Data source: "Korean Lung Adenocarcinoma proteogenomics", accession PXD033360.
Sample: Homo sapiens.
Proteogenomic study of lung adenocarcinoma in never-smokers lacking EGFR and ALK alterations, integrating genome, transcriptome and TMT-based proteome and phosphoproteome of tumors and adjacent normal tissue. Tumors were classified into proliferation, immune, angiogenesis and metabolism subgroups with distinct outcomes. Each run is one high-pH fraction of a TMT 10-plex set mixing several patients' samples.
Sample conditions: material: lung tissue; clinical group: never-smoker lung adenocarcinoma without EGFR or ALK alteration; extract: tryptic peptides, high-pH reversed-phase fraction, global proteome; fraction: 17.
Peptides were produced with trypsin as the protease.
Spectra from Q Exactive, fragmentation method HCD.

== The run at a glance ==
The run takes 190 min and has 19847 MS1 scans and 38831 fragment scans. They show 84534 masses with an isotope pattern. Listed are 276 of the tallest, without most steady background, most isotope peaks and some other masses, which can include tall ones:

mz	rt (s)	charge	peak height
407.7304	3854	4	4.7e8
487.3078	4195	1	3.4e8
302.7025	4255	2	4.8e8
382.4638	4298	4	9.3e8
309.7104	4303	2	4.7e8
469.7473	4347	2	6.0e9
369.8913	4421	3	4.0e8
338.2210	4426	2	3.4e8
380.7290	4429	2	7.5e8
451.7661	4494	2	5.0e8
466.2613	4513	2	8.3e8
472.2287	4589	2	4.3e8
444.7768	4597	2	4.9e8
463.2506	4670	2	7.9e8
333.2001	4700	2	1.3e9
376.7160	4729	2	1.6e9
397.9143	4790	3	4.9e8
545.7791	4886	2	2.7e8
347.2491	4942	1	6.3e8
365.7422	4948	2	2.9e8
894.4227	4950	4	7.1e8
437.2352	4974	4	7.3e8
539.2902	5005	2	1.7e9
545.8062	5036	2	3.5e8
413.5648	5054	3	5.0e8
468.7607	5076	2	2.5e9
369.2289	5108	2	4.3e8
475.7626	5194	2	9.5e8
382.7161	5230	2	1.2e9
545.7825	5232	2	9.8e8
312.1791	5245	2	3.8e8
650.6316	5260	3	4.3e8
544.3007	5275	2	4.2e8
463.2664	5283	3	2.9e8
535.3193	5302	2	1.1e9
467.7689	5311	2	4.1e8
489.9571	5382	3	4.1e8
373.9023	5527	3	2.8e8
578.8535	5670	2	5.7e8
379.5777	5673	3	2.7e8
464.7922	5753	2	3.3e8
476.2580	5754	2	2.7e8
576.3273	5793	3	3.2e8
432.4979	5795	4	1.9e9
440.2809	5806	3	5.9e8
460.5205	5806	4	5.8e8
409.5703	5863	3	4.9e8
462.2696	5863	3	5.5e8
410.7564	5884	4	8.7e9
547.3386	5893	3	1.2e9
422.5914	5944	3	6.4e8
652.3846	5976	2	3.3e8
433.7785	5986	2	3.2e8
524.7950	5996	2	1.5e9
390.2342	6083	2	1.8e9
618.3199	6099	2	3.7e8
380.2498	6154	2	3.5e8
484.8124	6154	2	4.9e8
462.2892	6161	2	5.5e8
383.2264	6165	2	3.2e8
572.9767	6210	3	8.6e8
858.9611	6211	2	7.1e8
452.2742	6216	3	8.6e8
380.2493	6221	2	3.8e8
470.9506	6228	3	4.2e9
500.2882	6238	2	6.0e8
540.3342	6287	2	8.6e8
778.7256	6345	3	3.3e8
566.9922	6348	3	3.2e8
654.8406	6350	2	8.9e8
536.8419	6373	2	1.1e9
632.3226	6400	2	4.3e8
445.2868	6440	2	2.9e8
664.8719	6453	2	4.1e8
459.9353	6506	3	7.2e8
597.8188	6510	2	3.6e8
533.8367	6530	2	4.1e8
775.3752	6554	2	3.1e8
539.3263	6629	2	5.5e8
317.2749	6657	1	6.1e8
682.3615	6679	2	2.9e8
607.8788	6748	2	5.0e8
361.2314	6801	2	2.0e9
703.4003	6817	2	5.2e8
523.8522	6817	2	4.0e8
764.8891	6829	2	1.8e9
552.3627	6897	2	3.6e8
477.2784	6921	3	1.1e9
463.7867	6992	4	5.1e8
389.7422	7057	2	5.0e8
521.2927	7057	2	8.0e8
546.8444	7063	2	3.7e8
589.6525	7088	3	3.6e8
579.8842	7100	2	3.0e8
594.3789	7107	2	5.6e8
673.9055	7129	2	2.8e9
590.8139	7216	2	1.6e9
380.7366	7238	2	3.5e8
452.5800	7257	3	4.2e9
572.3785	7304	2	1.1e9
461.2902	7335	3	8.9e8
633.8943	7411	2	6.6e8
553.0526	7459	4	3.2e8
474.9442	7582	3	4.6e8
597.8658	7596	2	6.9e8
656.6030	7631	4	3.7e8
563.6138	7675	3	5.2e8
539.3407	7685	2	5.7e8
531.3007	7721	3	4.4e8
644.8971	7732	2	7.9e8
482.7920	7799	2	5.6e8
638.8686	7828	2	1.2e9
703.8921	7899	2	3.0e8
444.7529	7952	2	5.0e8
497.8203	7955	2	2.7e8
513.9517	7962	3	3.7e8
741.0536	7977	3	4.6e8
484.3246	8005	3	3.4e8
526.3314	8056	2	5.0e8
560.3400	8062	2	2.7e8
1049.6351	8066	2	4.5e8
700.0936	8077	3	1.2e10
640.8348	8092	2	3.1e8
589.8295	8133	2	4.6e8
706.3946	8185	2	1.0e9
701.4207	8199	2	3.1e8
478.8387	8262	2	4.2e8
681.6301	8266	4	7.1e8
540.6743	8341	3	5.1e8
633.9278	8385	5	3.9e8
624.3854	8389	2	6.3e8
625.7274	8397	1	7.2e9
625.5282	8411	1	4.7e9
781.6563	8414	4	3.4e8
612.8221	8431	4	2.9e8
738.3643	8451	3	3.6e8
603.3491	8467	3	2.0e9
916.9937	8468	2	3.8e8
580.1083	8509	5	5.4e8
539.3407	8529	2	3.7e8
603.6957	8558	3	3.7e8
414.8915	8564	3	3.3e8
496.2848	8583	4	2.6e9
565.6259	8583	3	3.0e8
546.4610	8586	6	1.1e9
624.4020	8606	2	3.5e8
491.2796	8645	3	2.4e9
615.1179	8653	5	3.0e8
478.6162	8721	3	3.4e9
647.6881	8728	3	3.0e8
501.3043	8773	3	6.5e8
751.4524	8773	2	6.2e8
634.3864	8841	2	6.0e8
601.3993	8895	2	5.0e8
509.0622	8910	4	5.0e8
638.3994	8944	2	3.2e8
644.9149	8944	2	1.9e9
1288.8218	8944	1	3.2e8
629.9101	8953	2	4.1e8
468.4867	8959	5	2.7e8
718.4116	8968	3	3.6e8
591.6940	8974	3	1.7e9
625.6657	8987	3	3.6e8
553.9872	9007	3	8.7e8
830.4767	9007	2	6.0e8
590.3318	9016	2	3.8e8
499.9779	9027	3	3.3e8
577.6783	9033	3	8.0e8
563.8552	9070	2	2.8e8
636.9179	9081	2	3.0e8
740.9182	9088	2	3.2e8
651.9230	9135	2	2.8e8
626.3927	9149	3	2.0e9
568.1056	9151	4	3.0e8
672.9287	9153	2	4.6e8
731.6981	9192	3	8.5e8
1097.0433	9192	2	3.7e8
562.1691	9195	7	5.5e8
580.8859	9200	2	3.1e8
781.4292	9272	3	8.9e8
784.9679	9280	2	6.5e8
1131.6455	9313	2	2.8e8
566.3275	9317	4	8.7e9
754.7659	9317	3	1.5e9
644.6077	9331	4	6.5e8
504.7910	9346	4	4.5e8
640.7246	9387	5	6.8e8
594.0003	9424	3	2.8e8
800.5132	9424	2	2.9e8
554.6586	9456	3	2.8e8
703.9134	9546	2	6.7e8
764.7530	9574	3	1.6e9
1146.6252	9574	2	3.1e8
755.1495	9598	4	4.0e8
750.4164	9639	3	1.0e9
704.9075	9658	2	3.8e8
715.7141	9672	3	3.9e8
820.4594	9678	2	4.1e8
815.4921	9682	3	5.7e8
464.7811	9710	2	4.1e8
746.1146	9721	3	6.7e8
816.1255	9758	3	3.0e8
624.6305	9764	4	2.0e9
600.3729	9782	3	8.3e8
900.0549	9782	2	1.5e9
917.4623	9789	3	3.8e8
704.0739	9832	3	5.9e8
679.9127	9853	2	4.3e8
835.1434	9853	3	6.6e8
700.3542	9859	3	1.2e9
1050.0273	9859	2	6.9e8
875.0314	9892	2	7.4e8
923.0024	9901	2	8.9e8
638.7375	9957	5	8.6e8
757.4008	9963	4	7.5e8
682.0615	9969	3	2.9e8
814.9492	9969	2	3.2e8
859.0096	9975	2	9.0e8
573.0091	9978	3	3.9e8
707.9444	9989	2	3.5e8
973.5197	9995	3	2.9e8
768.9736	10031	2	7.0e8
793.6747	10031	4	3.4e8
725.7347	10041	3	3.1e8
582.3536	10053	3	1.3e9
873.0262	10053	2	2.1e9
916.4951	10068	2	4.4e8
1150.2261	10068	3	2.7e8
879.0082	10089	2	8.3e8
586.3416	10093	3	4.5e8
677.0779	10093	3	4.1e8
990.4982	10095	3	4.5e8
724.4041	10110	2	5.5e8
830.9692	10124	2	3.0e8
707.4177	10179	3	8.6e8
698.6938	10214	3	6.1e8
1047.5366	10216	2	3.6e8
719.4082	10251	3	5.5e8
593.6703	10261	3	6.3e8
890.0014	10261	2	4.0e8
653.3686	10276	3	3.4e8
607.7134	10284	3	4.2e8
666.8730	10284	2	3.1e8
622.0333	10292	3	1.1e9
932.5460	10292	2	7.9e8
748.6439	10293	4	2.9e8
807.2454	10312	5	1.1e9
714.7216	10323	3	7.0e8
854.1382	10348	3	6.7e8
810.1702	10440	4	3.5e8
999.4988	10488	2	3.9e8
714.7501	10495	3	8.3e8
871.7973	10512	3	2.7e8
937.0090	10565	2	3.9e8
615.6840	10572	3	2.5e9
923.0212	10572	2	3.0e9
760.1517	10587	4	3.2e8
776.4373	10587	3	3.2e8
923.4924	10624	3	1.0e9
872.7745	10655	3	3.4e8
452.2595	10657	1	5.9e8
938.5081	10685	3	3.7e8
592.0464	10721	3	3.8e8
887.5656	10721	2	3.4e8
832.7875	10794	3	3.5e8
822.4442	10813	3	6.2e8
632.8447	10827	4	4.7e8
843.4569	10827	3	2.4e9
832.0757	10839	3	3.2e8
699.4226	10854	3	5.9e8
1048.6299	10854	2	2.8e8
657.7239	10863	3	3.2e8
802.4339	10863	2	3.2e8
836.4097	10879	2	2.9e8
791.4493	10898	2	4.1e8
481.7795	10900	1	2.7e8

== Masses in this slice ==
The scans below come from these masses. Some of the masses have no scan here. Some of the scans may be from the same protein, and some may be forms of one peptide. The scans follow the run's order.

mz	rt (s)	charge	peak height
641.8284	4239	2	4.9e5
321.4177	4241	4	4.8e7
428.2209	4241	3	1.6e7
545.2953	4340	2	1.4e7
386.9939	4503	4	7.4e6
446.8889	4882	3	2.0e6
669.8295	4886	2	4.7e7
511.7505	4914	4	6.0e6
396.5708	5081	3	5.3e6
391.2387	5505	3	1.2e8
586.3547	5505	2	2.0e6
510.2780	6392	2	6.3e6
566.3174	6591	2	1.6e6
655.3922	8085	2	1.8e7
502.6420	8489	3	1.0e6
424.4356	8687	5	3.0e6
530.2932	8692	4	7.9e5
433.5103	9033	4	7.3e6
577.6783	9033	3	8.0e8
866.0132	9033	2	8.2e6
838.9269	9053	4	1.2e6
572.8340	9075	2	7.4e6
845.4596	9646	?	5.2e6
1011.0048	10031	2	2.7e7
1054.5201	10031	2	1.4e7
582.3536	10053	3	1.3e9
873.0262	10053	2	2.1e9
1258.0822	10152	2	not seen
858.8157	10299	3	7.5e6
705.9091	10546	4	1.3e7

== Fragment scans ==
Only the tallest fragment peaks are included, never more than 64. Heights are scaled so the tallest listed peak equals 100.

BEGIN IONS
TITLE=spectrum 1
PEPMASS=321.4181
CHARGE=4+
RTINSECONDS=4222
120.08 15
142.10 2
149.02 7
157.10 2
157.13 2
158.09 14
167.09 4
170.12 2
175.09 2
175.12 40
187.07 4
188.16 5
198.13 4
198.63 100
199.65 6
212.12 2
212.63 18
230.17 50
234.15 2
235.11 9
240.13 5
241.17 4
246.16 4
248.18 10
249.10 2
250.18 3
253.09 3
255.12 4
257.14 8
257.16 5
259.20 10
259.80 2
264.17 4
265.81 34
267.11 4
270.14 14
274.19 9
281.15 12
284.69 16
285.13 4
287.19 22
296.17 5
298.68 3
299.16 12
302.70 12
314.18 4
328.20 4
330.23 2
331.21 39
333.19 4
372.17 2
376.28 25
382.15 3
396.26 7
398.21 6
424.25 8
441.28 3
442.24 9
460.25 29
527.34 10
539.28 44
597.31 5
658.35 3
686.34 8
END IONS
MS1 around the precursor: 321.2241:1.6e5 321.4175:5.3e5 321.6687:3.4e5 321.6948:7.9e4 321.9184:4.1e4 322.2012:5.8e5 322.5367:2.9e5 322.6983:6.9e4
Assignments: tag ion (230.17) | b3 (539.28) | y1 (175.12) | y3 (331.21) | y4 (460.25) | b1 (287.19) | b2++ (212.63) | imm(F) (120.08) | b3++ (270.14) | y1-NH3 (158.09) | y5++ (299.16) | a1 (259.20) | y2 (274.19) | y4-H2O (442.24) | internal-FH-CO (257.14) | b2 (424.25) | b4 (686.34) | a2 (396.26) | y2-NH3 (257.16) | y5 (597.31) | internal-HE (267.11) | y3-NH3 (314.18) | internal-FH (285.13) | internal-EG (187.07) | a4 (658.35) | internal-HD (253.09) | internal-GV (157.10) | internal-HE-H2O (249.10)
Best hit: (tmt)-GHDFHEGVR (prob. 99%)

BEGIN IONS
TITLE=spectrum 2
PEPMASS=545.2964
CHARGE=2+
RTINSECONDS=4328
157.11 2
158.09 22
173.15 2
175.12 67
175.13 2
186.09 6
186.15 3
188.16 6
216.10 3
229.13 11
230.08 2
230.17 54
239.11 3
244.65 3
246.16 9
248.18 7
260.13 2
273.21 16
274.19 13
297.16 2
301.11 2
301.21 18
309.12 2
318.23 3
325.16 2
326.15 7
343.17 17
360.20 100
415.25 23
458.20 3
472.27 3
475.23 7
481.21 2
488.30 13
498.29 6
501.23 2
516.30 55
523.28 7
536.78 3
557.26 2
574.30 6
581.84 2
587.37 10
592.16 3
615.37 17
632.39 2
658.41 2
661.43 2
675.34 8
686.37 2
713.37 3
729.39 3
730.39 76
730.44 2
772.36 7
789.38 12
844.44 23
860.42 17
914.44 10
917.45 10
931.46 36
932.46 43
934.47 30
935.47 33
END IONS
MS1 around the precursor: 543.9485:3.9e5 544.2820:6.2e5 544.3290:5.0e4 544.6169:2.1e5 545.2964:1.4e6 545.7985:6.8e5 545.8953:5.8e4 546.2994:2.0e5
Assignments: y3 (360.20) | b5 (730.39) | y1 (175.12) | b3 (516.30) | tag ion (230.17) | b6 (844.44) | b2 (415.25) | y1-NH3 (158.09) | b1 (301.21) | y3-NH3 (343.17) | b4 (615.37) | a1 (273.21) | a3 (488.30) | y7 (789.38) | y2-NH3 (229.13) | a4 (587.37) | y2 (246.16) | y6 (675.34) | y4 (475.23) | y7-NH3 (772.36) | b3-H2O (498.29) | y5 (574.30) | internal-NA (186.09) | internal-NT (216.10) | p-NH3++ (536.78) | y4-NH3 (458.20) | b5-NH3 (713.37) | internal-DN (230.08) | y1-H2O (157.11) | y5-NH3 (557.26) | internal-DNA (301.11)
Best hit: (tmt)-ANTVDNAR (prob. 99%)

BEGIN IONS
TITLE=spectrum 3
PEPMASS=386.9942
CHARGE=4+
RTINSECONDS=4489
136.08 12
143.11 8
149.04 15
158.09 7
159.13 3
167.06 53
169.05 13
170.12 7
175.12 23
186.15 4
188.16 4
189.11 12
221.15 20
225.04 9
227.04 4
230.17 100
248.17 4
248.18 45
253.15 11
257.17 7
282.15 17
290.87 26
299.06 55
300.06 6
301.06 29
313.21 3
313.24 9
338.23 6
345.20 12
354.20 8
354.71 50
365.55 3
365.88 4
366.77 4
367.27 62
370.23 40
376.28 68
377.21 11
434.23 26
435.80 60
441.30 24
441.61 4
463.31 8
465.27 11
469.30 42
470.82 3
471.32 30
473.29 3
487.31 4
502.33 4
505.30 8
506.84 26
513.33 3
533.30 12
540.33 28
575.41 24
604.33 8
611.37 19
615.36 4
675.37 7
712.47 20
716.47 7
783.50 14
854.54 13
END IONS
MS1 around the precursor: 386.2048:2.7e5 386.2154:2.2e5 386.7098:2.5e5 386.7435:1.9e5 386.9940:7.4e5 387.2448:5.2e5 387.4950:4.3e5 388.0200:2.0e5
Assignments: tag ion (230.17) | y1 (376.28) | y2++ (367.27) | y3++ (435.80) | b3-CH4SO (469.30) | b2-CH4SO (370.23) | y4++ (471.32) | b4-CH4SO (540.33) | b2 (434.23) | y3+++ (290.87) | y5++ (506.84) | b5-CH4SO (611.37) | b3 (533.30) | b1 (377.21) | a3 (505.30) | b4 (604.33) | b5 (675.37) | y5+++ (338.23)
Best hit: (tmt)-M(ox)GVAAHK(tmt)K(tmt) (prob. 99%)

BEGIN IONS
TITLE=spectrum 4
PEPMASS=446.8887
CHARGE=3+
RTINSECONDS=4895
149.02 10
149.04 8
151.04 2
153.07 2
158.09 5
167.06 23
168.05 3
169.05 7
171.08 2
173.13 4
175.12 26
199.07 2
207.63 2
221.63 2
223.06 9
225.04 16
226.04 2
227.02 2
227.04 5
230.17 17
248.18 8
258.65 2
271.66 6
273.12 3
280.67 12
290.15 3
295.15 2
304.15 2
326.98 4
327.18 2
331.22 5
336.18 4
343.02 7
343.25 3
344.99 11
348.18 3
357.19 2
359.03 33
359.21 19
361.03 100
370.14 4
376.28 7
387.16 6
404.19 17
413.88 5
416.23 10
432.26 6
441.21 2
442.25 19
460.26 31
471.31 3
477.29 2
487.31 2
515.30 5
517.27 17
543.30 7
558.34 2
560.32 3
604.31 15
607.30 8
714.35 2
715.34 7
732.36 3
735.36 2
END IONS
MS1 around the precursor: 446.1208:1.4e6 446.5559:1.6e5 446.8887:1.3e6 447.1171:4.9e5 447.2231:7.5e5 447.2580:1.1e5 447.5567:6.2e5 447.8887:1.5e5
Assignments: b2 (460.26) | y1 (175.12) | b1 (359.21) | b2-H2O (442.25) | y3 (404.19) | tag ion (230.17) | y4 (517.27) | y5 (604.31) | b3 (607.30) | y6-NH3 (715.34) | b3-CH4SO (543.30) | a2 (432.26) | y3-NH3 (387.16) | a1 (331.22) | y1-NH3 (158.09) | y2 (290.15) | y2-NH3 (273.12) | y6 (732.36) | b4 (735.36) | y6-H2O (714.35) | p-NH3+++ (441.21)
Best hit: (tmt)-ETM(ox)QSLNDR (prob. 99%)

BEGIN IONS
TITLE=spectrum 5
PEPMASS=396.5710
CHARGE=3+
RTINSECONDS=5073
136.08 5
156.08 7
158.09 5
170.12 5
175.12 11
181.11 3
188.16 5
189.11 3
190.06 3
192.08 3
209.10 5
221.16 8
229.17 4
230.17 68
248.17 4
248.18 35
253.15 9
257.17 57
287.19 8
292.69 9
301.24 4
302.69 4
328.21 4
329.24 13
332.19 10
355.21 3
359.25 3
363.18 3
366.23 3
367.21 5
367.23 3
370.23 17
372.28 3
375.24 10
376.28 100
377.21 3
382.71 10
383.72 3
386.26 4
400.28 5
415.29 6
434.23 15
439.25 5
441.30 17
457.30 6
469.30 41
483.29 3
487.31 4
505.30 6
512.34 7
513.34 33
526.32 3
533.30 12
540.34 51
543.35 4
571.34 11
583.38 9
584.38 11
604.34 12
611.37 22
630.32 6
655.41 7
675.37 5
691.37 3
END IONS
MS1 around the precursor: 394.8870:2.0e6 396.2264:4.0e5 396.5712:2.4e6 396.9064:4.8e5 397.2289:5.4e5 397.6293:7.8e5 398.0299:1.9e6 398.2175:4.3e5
Against scan 3, the neutral mass is about 357.26 Da lighter. Recurring here: that scan's b1, b2, b3, b4, b5 and y1. Shifted by that mass, divided by the ion's charge: scan 3's y3++ to 257.17 (y2++ here), y4++ to 292.69 (y3++ here), y5++ to 328.21 (y4++ here).
Assignments: y1 (376.28) | tag ion (230.17) | y2++ (257.17) | b4-CH4SO (540.34) | b3-CH4SO (469.30) | y2 (513.34) | b5-CH4SO (611.37) | b2-CH4SO (370.23) | b2 (434.23) | b4 (604.34) | b3 (533.30) | y3 (584.38) | p-CH4SO+++ (375.24) | y3++ (292.69) | y4 (655.41) | a3 (505.30) | b5 (675.37) | y4++ (328.21) | b1 (377.21) | y1-NH3 (359.25)
Best hit: (tmt)-M(ox)GVAAHK(tmt) (prob. 99%)

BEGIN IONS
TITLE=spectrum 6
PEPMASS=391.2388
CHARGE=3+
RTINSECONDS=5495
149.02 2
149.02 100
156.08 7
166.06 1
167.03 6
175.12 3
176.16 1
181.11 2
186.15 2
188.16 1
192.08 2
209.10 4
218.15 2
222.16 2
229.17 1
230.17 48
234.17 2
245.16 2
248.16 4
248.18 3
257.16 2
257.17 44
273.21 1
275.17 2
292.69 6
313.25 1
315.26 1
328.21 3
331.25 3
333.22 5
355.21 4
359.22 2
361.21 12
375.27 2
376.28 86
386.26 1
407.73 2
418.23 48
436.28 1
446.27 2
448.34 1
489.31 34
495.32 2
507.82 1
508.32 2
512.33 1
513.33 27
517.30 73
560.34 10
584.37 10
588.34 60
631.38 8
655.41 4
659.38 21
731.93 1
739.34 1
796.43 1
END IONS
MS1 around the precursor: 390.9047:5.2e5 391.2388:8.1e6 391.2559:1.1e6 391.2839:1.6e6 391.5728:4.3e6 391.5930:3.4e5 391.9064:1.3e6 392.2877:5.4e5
Relative to scan 5, this peptide measures about 16.00 Da lighter. Recurring here: scan 5's y1, y2, y2++, y3, y3++, y4 and y4++. Moved by the same mass: scan 5's b1 to 361.21, b2 to 418.23, b3 to 517.30, b4 to 588.34, b5 to 659.38.
Assignments: y1 (376.28) | b3 (517.30) | b4 (588.34) | tag ion (230.17) | b2 (418.23) | y2++ (257.17) | a3 (489.31) | y2 (513.33) | b5 (659.38) | b1 (361.21) | y3 (584.37) | a4 (560.34) | a5 (631.38) | y3++ (292.69) | a1 (333.22) | internal-AH (209.10) | y4 (655.41) | y4++ (328.21) | internal-AH-CO (181.11) | y2-H2O (495.32) | b6 (796.43)
Best hit: (tmt)-MGVAAHK(tmt) (prob. 99%)

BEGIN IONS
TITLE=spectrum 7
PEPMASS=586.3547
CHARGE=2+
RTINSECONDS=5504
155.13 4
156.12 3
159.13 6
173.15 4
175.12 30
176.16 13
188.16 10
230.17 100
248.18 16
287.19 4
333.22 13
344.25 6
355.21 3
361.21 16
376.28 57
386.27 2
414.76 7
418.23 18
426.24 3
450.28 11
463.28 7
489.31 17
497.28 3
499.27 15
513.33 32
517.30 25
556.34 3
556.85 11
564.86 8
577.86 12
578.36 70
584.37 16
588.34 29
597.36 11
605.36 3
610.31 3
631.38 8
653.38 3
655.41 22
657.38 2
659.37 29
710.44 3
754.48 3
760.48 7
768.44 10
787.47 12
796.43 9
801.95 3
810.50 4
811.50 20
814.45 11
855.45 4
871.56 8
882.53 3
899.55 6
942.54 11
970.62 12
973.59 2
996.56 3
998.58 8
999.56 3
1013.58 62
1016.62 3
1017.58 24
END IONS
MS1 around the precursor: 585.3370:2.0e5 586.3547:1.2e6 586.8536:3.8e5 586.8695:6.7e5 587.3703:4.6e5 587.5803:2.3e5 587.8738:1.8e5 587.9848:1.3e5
The same neutral mass as scan 6, at another charge and at about the same time. Shared peaks include scan 6's b3, b4, b5, b6, y1, y2, y3 and y4.
Assignments: tag ion (230.17) | y1 (376.28) | y2 (513.33) | b4 (588.34) | b5 (659.37) | b3 (517.30) | y4 (655.41) | y6 (811.50) | b2 (418.23) | a3 (489.31) | b1 (361.21) | y3 (584.37) | a1 (333.22) | a6 (768.44) | b6 (796.43) | a5 (631.38) | y5 (754.48)
Best hit: (tmt)-MGVAAHK(tmt) (prob. 99%)

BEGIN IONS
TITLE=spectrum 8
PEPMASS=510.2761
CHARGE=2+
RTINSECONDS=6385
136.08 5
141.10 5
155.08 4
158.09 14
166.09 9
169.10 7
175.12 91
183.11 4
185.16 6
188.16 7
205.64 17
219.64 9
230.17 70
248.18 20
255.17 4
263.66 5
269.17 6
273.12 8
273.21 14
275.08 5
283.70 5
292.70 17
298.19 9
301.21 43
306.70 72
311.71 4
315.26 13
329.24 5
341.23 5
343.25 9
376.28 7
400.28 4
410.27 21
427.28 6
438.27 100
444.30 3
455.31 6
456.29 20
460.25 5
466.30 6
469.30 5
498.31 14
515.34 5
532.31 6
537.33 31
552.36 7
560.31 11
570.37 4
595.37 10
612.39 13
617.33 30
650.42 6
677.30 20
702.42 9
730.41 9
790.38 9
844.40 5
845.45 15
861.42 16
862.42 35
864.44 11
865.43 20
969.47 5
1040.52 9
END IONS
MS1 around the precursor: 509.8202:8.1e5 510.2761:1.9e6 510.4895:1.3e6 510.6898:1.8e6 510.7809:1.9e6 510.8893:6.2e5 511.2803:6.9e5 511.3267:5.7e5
Assignments: y1 (175.12) | tag ion (230.17) | b4 (617.33) | y6 (677.30) | b6 (845.45) | y1-NH3 (158.09) | a1 (315.26) | b3 (560.31) | a5 (702.42) | b1 (343.25) | b5 (730.41) | y2-NH3 (273.12) | a3 (532.31) | y4 (460.25) | internal-GC(cam)G (275.08) | b2 (400.28)
Best hit: (tmt)-IGC(cam)GLDR (prob. 90%)

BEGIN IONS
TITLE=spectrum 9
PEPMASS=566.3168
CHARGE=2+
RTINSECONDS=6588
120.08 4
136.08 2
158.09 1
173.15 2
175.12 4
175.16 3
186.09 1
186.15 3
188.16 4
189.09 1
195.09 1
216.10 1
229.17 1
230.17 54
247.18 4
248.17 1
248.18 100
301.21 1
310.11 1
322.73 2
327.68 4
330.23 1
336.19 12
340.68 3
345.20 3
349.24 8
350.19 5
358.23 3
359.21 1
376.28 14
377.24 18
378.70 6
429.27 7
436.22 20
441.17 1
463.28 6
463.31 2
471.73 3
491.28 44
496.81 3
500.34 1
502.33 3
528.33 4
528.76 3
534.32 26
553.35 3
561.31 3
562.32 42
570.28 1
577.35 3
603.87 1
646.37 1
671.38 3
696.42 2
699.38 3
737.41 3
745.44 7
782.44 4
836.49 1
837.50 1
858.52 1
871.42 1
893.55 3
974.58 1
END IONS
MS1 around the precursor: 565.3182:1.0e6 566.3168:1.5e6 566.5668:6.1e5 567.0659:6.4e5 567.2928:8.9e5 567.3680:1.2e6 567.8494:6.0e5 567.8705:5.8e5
Assignments: no ion series assigned
Best hit: not identified

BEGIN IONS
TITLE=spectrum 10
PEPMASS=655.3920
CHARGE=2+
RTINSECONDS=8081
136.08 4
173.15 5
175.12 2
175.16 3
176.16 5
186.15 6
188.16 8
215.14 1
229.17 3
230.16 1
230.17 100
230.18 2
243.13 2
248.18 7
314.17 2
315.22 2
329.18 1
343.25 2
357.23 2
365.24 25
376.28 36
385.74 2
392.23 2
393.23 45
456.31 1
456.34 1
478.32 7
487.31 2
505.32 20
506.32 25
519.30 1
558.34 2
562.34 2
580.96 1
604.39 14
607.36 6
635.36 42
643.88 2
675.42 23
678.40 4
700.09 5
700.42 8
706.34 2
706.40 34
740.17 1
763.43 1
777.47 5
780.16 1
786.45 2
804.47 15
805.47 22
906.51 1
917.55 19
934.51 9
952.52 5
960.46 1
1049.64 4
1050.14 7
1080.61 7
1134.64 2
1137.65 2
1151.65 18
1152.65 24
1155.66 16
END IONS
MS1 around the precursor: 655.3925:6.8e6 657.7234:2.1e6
Assignments: tag ion (230.17) | b1 (393.23) | b3 (635.36) | y1 (376.28) | b4 (706.40) | b2 (506.32) | a1 (365.24) | y4 (675.42) | b5 (805.47) | y2 (505.32) | y6 (917.55) | y5 (804.47) | y3 (604.39) | b6 (934.51) | a2 (478.32) | a3 (607.36) | a5 (777.47) | imm(Y) (136.08) | a4 (678.40) | y2-H2O (487.31) | internal-LE (243.13) | internal-LEA (314.17) | y5-H2O (786.45) | a6 (906.51) | internal-LE-CO (215.14)
Best hit: (tmt)-YLEAVEK(tmt) (prob. 99%)

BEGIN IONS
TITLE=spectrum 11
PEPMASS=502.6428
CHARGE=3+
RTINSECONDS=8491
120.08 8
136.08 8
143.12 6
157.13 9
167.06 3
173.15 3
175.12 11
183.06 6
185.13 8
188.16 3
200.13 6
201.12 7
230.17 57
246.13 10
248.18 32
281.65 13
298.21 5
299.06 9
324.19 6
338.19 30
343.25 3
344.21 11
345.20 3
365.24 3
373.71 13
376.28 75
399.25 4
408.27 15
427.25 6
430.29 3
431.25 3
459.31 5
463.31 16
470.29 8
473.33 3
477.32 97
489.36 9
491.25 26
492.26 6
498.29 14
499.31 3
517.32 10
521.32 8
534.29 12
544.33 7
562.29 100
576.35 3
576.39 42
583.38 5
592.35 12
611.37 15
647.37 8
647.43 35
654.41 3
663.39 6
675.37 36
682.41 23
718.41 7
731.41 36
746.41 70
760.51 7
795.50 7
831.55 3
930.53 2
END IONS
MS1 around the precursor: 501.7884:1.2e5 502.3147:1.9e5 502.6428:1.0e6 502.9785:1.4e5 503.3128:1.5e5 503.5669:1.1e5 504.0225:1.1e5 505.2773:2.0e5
Assignments: b4 (562.29) | y2 (477.32) | y1 (376.28) | b6 (746.41) | tag ion (230.17) | y3 (576.39) | b5 (675.37) | y4 (647.43) | b3 (491.25) | b6-CH4SO (682.41) | b5-CH4SO (611.37) | b4-CH4SO (498.29) | a4 (534.29) | b2 (344.21) | internal-AL-CO (157.13) | internal-AL (185.13) | a5 (647.37) | internal-VT (201.12) | a6 (718.41) | b7-CH4SO (795.50) | y5 (760.51) | b3-CH4SO (427.25) | y2-H2O (459.31) | internal-LAL (298.21) | y6 (831.55) | b8 (930.53)
Best hit: (tmt)-GGM(ox)ALALAVTK(tmt) (prob. 99%)

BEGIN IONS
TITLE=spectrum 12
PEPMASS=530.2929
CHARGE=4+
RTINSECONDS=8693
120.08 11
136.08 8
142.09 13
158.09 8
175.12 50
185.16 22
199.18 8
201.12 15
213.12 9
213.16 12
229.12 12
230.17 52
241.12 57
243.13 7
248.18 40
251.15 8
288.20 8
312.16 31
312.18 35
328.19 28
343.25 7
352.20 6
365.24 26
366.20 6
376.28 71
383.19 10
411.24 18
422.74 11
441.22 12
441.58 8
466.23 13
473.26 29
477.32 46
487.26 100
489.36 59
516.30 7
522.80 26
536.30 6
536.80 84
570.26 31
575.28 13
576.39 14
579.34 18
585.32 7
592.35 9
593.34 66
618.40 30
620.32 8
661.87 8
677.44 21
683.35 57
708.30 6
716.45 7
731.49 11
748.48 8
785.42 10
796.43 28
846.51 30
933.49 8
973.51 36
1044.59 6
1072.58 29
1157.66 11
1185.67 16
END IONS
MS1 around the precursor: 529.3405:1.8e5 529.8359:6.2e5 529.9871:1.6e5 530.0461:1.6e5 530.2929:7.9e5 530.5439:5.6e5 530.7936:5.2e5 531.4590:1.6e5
Assignments: b6++ (487.26) | b7++ (536.80) | b8++ (593.34) | y5 (683.35) | tag ion (230.17) | y1 (175.12) | b6 (973.51) | y2 (312.18) | y4 (570.26) | b7 (1072.58) | y6 (796.43) | internal-VI-CO (185.16) | b8 (1185.67) | internal-EV-CO (201.12) | y3 (441.22) | internal-EV (229.12) | internal-VI (213.16) | b5++ (422.74) | b9++ (661.87) | internal-IH (251.15) | b9+++ (441.58) | y7 (933.49) | y1-NH3 (158.09) | b3-NH3 (585.32) | internal-EL (243.13) | b4++ (366.20) | a7 (1044.59)
Best hit: (tmt)-TRDELEVIHLIEEHR (prob. 99%)

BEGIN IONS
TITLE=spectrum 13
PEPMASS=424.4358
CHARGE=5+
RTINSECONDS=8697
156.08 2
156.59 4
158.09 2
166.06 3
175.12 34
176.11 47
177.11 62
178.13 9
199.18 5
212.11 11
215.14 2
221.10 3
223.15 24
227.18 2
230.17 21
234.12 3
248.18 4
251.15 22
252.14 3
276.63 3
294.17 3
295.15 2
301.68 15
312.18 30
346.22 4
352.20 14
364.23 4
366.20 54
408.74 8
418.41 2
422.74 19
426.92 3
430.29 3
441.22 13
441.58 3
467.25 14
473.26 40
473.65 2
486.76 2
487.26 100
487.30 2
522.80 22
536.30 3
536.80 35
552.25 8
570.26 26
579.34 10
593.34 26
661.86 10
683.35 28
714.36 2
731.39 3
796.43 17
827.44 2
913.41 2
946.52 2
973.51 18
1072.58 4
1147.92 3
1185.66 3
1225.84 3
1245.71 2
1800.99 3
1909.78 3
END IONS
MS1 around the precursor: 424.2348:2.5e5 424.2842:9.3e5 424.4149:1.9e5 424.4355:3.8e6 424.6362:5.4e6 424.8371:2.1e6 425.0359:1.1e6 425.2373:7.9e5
The same neutral mass as scan 12, at another charge and at about the same time. The peaks in common include that scan's b9++, b9+++, y1, y2, y3, y4, y5 and y6.
Assignments: b6++ (487.26) | b4++ (366.20) | b7++ (536.80) | y1 (175.12) | y2 (312.18) | y5 (683.35) | y4 (570.26) | b8++ (593.34) | internal-IH-CO (223.15) | internal-IH (251.15) | tag ion (230.17) | b5++ (422.74) | b6 (973.51) | y6 (796.43) | b3++ (301.68) | y7++ (467.25) | y3 (441.22) | y3-H2O++ (212.11) | b9++ (661.86) | y4-H2O (552.25) | internal-LI-CO (199.18) | internal-IHL (364.23) | b7 (1072.58) | y2++ (156.59) | y2-H2O (294.17) | y4-H2O++ (276.63) | b9+++ (441.58) | b8 (1185.66) | b4 (731.39) | b5-NH3 (827.44) | b4-NH3 (714.36) | y2-NH3 (295.15) | y1-NH3 (158.09) | internal-LI (227.18)
Best hit: (tmt)-TRDELEVIHLIEEHR (prob. 99%)

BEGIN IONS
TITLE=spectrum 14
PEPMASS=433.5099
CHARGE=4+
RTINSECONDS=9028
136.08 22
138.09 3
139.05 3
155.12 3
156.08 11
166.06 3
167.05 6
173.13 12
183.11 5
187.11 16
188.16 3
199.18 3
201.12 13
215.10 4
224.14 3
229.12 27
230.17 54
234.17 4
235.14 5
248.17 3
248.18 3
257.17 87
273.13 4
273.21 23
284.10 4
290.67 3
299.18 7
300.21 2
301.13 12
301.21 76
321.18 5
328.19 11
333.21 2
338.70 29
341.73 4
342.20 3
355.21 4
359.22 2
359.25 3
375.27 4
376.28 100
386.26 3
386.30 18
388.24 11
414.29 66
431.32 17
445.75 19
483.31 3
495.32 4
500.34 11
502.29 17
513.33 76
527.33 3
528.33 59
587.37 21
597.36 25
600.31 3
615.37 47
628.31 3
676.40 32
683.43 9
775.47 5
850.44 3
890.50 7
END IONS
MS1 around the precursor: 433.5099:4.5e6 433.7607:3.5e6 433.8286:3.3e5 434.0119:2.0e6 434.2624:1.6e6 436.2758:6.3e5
Assignments: y1 (376.28) | y2++ (257.17) | y2 (513.33) | b1 (301.21) | b2 (414.29) | b3 (528.33) | tag ion (230.17) | b4 (615.37) | y3 (676.40) | y3++ (338.70) | internal-ID (229.12) | b4-H2O (597.36) | a1 (273.21) | imm(Y) (136.08) | a4 (587.37) | y5++ (445.75) | a2 (386.30) | y6++ (502.29) | internal-DV-CO (187.11) | internal-SI (201.12) | internal-SI-CO (173.13) | internal-YH (301.13) | internal-IDV (328.19) | a3 (500.34) | y4++ (388.24) | y5 (890.50) | internal-SI-H2O (183.11) | y4 (775.47) | internal-YH-CO (273.13) | internal-DV (215.10) | y2-H2O (495.32) | internal-IID (342.20) | y1-NH3 (359.25)
Best hit: (tmt)-ALNSIIDVYHK(tmt) (prob. 99%)

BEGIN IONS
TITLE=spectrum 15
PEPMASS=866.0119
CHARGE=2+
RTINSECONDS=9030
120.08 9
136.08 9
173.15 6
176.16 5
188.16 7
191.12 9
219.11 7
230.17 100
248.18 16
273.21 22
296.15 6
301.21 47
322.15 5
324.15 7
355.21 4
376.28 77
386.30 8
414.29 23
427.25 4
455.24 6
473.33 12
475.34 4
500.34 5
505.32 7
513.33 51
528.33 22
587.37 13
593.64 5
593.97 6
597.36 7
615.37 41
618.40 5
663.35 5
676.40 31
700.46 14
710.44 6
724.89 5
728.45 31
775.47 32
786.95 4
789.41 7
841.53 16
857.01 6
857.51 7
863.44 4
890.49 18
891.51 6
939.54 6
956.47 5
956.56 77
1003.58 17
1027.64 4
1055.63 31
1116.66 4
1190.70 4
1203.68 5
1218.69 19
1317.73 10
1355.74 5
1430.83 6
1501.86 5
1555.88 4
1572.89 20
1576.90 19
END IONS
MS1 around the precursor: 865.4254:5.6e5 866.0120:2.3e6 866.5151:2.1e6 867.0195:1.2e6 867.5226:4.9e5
The same neutral mass as scan 14, in a different charge state and at about the same time. The peaks in common include that scan's b2, b3, b4, y1, y2, y3, y4 and y5.
Assignments: tag ion (230.17) | y1 (376.28) | b7 (956.56) | y2 (513.33) | b1 (301.21) | b4 (615.37) | y4 (775.47) | y3 (676.40) | b8 (1055.63) | b5 (728.45) | b2 (414.29) | a1 (273.21) | b3 (528.33) | b9 (1218.69) | y5 (890.49) | y6 (1003.58) | b6 (841.53) | a5 (700.46) | a4 (587.37) | y9 (1317.73) | imm(Y) (136.08) | a2 (386.30) | b4-H2O (597.36) | p-NH3++ (857.51) | y10 (1430.83) | b7-NH3 (939.54) | p-H2O++ (857.01) | b5-H2O (710.44) | y8 (1203.68) | b10 (1355.74) | a3 (500.34) | a8 (1027.64) | a9 (1190.70) | y7 (1116.66)
Best hit: (tmt)-ALNSIIDVYHK(tmt) (prob. 99%)

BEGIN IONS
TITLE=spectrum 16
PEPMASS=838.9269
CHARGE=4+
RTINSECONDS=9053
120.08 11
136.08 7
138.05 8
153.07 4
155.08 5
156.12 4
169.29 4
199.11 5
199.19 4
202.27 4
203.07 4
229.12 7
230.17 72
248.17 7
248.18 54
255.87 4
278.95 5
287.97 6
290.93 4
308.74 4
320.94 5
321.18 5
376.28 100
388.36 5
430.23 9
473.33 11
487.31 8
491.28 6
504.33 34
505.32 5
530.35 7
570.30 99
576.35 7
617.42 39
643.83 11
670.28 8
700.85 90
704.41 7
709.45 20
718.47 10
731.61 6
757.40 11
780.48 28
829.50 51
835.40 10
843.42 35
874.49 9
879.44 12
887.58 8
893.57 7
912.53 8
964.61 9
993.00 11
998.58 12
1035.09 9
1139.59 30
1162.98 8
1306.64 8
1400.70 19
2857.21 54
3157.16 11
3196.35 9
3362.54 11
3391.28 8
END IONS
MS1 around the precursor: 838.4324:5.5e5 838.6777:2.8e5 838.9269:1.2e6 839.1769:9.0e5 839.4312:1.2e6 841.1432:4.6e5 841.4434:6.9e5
Assignments: y1 (376.28) | b8++ (570.30) | b10++ (700.85) | tag ion (230.17) | y5-NH3 (829.50) | y3 (617.42) | b13++ (843.42) | y2 (504.33) | b8 (1139.59) | b10 (1400.70) | b11++ (757.40) | b9++ (643.83) | b16++ (993.00) | imm(F) (120.08) | y4 (718.47) | y2-NH3 (487.31) | internal-LD (229.12) | internal-DS (203.07)
Best hit: (tmt)-RLLEDGED(-h2o)FNLGDALDSSNSM(ox)QTIQK(tmt) (prob. 10%); or (tmt)-RLLED(-h2o)GEDFNLGDALDSSNSM(ox)QTIQK(tmt) (prob. 10%); or (tmt)-RLLEDGE(-h2o)DFNLGDALDSSNSM(ox)QTIQK(tmt) (prob. 10%); or (tmt)-RLLE(-h2o)DGEDFNLGDALDSSNSM(ox)QTIQK(tmt) (prob. 10%)
These differ only in where the modification sits.

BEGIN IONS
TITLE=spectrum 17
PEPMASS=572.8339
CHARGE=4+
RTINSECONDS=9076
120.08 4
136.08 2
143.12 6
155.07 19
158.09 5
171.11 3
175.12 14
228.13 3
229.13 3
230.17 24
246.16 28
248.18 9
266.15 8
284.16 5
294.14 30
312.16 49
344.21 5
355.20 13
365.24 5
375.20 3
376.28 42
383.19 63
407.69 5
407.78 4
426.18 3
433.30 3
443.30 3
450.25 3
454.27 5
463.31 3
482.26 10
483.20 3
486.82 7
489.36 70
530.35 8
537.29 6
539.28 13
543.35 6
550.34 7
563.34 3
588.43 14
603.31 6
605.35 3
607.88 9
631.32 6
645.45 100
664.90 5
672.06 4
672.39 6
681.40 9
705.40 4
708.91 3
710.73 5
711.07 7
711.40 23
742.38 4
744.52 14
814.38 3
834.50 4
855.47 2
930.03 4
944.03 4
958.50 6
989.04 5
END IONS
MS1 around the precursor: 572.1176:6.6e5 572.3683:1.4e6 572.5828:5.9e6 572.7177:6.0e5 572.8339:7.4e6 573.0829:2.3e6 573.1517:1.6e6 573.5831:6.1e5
Assignments: y2 (246.16) | tag ion (230.17) | y1 (175.12) | b14+++ (681.40) | b7++ (607.88) | b5++ (486.82) | y5 (603.31) | b6++ (543.35) | y9++ (537.29) | b8++ (664.90) | b1 (344.21) | y1-NH3 (158.09) | b11-NH3++ (834.50) | b3++ (407.78) | y6-NH3 (742.38) | y3 (375.20) | b4++ (443.30) | b12+++ (605.35) | y2-NH3 (229.13) | y7-NH3 (855.47)
Best hit: (tmt)-NLK(tmt)ASLENSLREVEAR with an M+1 precursor (prob. 99%)

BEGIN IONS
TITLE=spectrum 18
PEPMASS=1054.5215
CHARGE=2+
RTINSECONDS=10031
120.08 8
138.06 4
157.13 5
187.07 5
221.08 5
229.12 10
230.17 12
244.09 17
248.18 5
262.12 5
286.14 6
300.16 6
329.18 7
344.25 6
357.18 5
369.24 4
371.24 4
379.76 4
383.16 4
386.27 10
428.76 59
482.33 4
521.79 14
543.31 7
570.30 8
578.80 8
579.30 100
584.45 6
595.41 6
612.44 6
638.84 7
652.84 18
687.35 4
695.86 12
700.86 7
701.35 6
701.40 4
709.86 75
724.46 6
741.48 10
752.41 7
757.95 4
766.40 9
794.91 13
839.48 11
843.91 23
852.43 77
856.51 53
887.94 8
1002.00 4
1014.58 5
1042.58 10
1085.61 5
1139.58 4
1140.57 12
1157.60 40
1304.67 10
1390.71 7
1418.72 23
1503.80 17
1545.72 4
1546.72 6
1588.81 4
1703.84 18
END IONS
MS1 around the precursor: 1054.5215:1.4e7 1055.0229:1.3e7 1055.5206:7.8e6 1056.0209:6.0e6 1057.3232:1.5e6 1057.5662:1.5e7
Assignments: b8++ (579.30) | b13++ (852.43) | b10++ (709.86) | b5 (856.51) | b8 (1157.60) | b10 (1418.72) | b13-NH3++ (843.91) | b9++ (652.84) | b13 (1703.84) | internal-GDA (244.09) | b12++ (794.91) | b8-NH3 (1140.57) | tag ion (230.17) | b5-NH3 (839.48) | b1 (386.27) | b4 (741.48) | b9 (1304.67) | b7 (1042.58) | internal-LD (229.12) | b11++ (766.40) | imm(F) (120.08) | b14++ (887.94) | b8-H2O++ (570.30) | a10 (1390.71) | b10-H2O++ (700.86) | b3 (612.44) | b10-NH3++ (701.35) | b4-NH3 (724.46) | internal-DAL (300.16) | a3 (584.45) | internal-LGD (286.14) | b3-NH3 (595.41) | internal-LGDA (357.18) | y2 (221.08) | internal-GE (187.07) | internal-FN (262.12) | a7 (1014.58) | b12 (1588.81) | b16++ (1002.00) | b8-H2O (1139.58) | b2-NH3 (482.33)
Best hit: (tmt)-RLLEDGEDFNLGDALDS (prob. 99%)

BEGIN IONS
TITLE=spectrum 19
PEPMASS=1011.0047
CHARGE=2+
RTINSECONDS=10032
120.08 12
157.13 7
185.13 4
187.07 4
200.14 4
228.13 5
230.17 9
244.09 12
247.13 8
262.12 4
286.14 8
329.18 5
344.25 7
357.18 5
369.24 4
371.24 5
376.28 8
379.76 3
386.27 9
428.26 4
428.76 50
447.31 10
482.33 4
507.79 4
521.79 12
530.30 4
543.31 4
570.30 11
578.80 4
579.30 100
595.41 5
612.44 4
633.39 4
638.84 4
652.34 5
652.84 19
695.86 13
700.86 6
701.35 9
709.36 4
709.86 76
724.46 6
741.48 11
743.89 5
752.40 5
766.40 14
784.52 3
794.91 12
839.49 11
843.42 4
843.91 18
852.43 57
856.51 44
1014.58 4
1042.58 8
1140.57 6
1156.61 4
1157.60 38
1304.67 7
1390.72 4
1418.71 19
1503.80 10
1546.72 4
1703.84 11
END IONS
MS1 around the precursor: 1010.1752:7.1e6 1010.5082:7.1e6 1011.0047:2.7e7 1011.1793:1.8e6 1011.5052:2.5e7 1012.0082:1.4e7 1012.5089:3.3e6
Compared with scan 18, the neutral mass is about 87.03 Da lighter. The two peak together, so the shorter may have broken off the longer in the ion source. Recurring here: that scan's b9, b9++, b10, b10++, b11++, b12++, b13 and b13++.
Assignments: b8++ (579.30) | b10++ (709.86) | b13++ (852.43) | b5 (856.51) | b8 (1157.60) | b10 (1418.71) | b9++ (652.84) | b13-NH3++ (843.91) | b11++ (766.40) | imm(F) (120.08) | internal-GDA (244.09) | b12++ (794.91) | b5-NH3 (839.49) | b4 (741.48) | b8-H2O++ (570.30) | b13 (1703.84) | b1 (386.27) | tag ion (230.17) | b10-NH3++ (701.35) | y2 (247.13) | b7 (1042.58) | internal-LGD (286.14) | b9 (1304.67) | internal-AL-CO (157.13) | b10-H2O++ (700.86) | b4-NH3 (724.46) | b8-NH3 (1140.57) | internal-LGDA (357.18) | b3-NH3 (595.41) | internal-NL (228.13) | a7 (1014.58) | a10 (1390.72) | internal-NL-CO (200.14) | b13-H2O++ (843.42) | internal-GE (187.07) | b2-NH3 (482.33) | b3 (612.44) | internal-FN (262.12) | internal-AL (185.13)
Best hit: (tmt)-RLLEDGEDFNLGDALD (prob. 99%)

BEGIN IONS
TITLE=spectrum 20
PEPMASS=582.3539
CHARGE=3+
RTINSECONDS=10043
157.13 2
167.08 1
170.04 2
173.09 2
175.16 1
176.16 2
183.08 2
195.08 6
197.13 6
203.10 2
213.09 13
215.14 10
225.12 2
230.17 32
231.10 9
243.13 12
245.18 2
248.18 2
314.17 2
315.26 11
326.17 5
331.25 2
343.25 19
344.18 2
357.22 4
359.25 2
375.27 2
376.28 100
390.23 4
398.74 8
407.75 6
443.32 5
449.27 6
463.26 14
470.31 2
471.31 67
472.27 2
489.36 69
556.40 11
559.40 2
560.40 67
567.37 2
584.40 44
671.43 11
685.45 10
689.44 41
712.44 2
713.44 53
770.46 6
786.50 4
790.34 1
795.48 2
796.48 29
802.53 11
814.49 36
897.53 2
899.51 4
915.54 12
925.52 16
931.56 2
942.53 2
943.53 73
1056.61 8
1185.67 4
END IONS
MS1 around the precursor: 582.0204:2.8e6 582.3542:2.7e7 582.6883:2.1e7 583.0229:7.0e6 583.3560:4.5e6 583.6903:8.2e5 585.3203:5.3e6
Assignments: y1 (376.28) | b6 (943.53) | y2 (489.36) | b2 (471.31) | y3 (560.40) | b4 (713.44) | b3 (584.40) | y4 (689.44) | b5 (814.49) | tag ion (230.17) | b5-H2O (796.48) | b1 (343.25) | b6-H2O (925.52) | internal-ET-H2O (213.09) | internal-LE (243.13) | a6 (915.54) | y4-H2O (671.43) | y5 (802.53) | a3 (556.40) | a1 (315.26) | a4 (685.45) | internal-LE-CO (215.14) | internal-ET (231.10) | b7 (1056.61) | internal-LET-H2O (326.17) | a2 (443.32) | a5 (786.50) | b8 (1185.67) | internal-ET-CO (203.10) | internal-LET (344.18) | b3-NH3 (567.37) | internal-IEA (314.17) | internal-LE-H2O (225.12) | y1-NH3 (359.25) | y2++ (245.18) | y6 (931.56)
Best hit: (tmt)-LQLETEIEALK(tmt) (prob. 99%)

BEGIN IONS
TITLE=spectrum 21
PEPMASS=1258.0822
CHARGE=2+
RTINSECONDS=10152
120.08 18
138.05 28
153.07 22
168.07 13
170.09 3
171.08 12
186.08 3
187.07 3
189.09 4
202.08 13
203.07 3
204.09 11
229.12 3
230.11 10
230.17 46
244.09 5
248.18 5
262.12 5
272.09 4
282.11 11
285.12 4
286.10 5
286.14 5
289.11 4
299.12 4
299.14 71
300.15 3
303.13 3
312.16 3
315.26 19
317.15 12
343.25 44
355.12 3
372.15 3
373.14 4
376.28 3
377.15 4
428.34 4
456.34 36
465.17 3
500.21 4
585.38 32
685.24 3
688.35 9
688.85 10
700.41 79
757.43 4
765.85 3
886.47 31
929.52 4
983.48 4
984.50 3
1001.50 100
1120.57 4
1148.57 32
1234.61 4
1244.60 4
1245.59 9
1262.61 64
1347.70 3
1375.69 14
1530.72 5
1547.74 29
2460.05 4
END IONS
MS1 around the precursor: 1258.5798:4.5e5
Assignments: b7 (1001.50) | b4 (700.41) | b9 (1262.61) | tag ion (230.17) | b1 (343.25) | b2 (456.34) | b3 (585.38) | b8 (1148.57) | b6 (886.47) | b12 (1547.74) | a1 (315.26) | imm(F) (120.08) | b10 (1375.69) | internal-SN (202.08) | y3-CH4SO (317.15) | y2-CH4SO (230.11) | b9-NH3 (1245.59) | internal-GDA (244.09) | b12-NH3 (1530.72) | internal-FN (262.12) | internal-LGD (286.14) | internal-DFN (377.15) | a8 (1120.57) | a9 (1234.61) | b9-H2O (1244.60) | b5 (757.43) | b7-H2O (983.48) | internal-SSN (289.11) | a2 (428.34) | internal-DAL (300.15) | a10 (1347.70) | internal-LD (229.12) | internal-DS (203.07) | internal-GE (187.07)
Best hit: (tmt)-LLEDGEDFNLGDALDSSNSM(ox)Q (prob. 90%)

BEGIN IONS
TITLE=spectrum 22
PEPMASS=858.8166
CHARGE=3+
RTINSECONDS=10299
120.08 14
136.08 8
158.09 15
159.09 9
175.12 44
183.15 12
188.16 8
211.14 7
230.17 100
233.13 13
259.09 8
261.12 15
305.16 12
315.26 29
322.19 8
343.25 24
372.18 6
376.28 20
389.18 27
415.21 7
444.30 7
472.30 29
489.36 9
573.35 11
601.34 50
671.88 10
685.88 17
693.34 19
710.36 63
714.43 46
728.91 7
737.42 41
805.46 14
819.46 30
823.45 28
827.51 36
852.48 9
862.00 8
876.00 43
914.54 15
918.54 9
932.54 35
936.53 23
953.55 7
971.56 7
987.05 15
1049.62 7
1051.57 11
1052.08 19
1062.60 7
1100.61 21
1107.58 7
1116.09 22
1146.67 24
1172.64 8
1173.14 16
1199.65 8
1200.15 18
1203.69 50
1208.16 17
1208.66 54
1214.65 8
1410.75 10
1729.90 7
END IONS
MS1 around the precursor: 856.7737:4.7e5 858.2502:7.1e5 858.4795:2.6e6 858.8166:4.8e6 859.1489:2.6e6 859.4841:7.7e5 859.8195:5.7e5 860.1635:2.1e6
Assignments: tag ion (230.17) | y5 (710.36) | b3 (601.34) | y10 (1203.69) | b4 (714.43) | y1 (175.12) | b14++ (876.00) | y12++ (737.42) | b5 (827.51) | b15++ (932.54) | b13++ (819.46) | a1 (315.26) | b2 (472.30) | y6 (823.45) | internal-PYQ (389.18) | y9 (1146.67) | b1 (343.25) | y7 (936.53) | y19++ (1116.09) | b8 (1100.61) | y18++ iso1 (1052.08) | y5-NH3 (693.34) | b10++ (685.88) | b6 (914.54) | y17++ (987.05) | y1-NH3 (158.09) | internal-PY (261.12) | imm(F) (120.08) | internal-PY-CO (233.13) | y2-NH3 (305.16) | internal-PI-CO (183.15) | a3 (573.35) | y18++ (1051.57) | y11-NH3++ (671.88) | b11-NH3 (1410.75) | p-H2O+++ (852.48) | b9 (1214.65) | imm(Y) (136.08) | internal-EE (259.09) | y2 (322.19) | a2 (444.30) | b7 (971.56) | y15-NH3 (1729.90) | y19-NH3++ (1107.58) | b17++ (1062.60) | y12-NH3++ (728.91) | y8 (1049.62) | internal-PI (211.14) | b7-H2O (953.55) | internal-EEL (372.18)
Best hit: (tmt)-IEELLSGENRGPILLPYQFR with an M+1 precursor (prob. 99%)

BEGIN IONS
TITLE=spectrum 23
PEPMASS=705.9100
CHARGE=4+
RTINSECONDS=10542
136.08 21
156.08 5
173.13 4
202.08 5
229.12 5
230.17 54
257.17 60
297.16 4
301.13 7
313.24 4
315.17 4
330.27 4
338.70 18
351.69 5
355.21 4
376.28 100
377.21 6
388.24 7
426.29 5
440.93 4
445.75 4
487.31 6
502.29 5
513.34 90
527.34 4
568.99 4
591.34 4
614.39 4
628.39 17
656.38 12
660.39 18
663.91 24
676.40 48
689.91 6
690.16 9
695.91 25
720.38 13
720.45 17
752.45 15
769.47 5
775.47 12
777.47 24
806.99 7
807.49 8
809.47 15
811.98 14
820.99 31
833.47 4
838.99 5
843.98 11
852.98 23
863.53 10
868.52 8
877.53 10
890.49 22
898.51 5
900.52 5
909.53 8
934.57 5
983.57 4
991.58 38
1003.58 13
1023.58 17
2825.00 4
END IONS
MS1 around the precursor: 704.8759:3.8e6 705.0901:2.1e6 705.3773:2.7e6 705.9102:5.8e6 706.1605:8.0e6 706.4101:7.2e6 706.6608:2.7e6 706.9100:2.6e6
Relative to scan 14, this peptide measures about 1089.60 Da heavier. Shared peaks include that scan's y2++, y3, y3++, y4, y4++, y5, y5++ and y6++.
Assignments: y1 (376.28) | y2 (513.34) | y2++ (257.17) | tag ion (230.17) | y3 (676.40) | b8++ (695.91) | b11++ (852.98) | y5 (890.49) | imm(Y) (136.08) | b7++ (660.39) | y3++ (338.70) | b14++ (1023.58) | b10++ (809.47) | b9++ (752.45) | y6 (1003.58) | b4 (720.38) | y4 (775.47) | b4-CH4SO (656.38) | b11-H2O++ (843.98) | p-CH4SO++++ iso1 (690.16) | b12++ (909.53) | y4++ (388.24) | internal-YH (301.13) | p-CH4SO++++ (689.91) | internal-EK(tmt) (487.31) | b1 (377.21) | b6-CH4SO (898.51) | b5-CH4SO (769.47) | internal-NS (202.08) | internal-ID (229.12) | b12-H2O++ (900.52) | b2-CH4SO (426.29) | y6++ (502.29) | internal-LNS (315.17) | y5++ (445.75) | b5 (833.47) | b3 (591.34) | internal-LNS-H2O (297.16) | b3-CH4SO (527.34)
Best hit: (tmt)-M(ox)LTELEK(tmt)ALNSIIDVYHK(tmt) (prob. 99%)

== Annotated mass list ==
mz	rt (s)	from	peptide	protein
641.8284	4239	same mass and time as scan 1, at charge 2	(tmt)-GHDFHEGVR	HIBCH
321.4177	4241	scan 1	(tmt)-GHDFHEGVR	HIBCH
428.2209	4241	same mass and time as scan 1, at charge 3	(tmt)-GHDFHEGVR	HIBCH
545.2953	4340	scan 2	(tmt)-ANTVDNAR	KRT18 (or a close relative)
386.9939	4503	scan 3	(tmt)-M(ox)GVAAHK(tmt)K(tmt)	S100A8
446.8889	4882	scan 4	(tmt)-ETM(ox)QSLNDR	KRT18 (or a close relative)
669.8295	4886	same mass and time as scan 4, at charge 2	(tmt)-ETM(ox)QSLNDR	KRT18 (or a close relative)
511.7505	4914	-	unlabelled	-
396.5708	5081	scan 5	(tmt)-M(ox)GVAAHK(tmt)	S100A8
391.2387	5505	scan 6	(tmt)-MGVAAHK(tmt)	S100A8
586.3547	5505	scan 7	(tmt)-MGVAAHK(tmt)	S100A8
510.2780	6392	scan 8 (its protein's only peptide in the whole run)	(tmt)-IGC(cam)GLDR	OARD1 (rests on one peptide)
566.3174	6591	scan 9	unlabelled	-
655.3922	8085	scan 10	(tmt)-YLEAVEK(tmt)	RO60
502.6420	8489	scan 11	(tmt)-GGM(ox)ALALAVTK(tmt)	RO60
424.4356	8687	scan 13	(tmt)-TRDELEVIHLIEEHR	RO60
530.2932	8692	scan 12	(tmt)-TRDELEVIHLIEEHR	RO60
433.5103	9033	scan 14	(tmt)-ALNSIIDVYHK(tmt)	S100A8
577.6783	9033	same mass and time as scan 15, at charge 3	(tmt)-ALNSIIDVYHK(tmt)	S100A8
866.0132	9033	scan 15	(tmt)-ALNSIIDVYHK(tmt)	S100A8
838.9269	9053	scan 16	(tmt)-RLLEDGED(-h2o)FNLGDALDSSNSM(ox)QTIQK(tmt) (only a guess)	KRT18 (or a close relative), if the peptide is right
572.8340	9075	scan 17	(tmt)-NLK(tmt)ASLENSLREVEAR with an M+1 precursor	KRT18 (or a close relative)
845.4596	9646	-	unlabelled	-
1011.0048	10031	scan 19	(tmt)-RLLEDGEDFNLGDALD	KRT18 (or a close relative)
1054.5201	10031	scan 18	(tmt)-RLLEDGEDFNLGDALDS	KRT18 (or a close relative)
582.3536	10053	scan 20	(tmt)-LQLETEIEALK(tmt)	KRT18 (or a close relative)
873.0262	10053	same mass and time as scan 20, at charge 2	(tmt)-LQLETEIEALK(tmt)	KRT18 (or a close relative)
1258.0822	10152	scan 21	(tmt)-LLEDGEDFNLGDALDSSNSM(ox)Q	KRT18 (or a close relative)
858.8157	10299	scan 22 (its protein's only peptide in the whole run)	(tmt)-IEELLSGENRGPILLPYQFR with an M+1 precursor	DDX56 (rests on one peptide)
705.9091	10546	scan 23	(tmt)-M(ox)LTELEK(tmt)ALNSIIDVYHK(tmt)	S100A8

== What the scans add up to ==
- Scans 2, 4, 17, 18, 19, 20 and 21: 7 peptides of Keratin, type I cytoskeletal 18 (KRT18, P05783). These scans cover residues 82-90, 142-149, 197-207, 315-330 and 382-403 of its 430 residues. 1 of the peptides could also come from a close relative. Scan 16 may belong here too.
- Scans 3, 5, 6, 7, 14, 15 and 23: 4 peptides of Protein S100-A8 (S100A8, P05109). These scans cover residues 1-18 and 78-85 of its 93 residues.
- Scans 10, 11, 12 and 13: 3 peptides of RNA-binding protein RO60 (RO60, P10155). These scans cover residues 160-170, 228-234 and 238-252 of its 538 residues.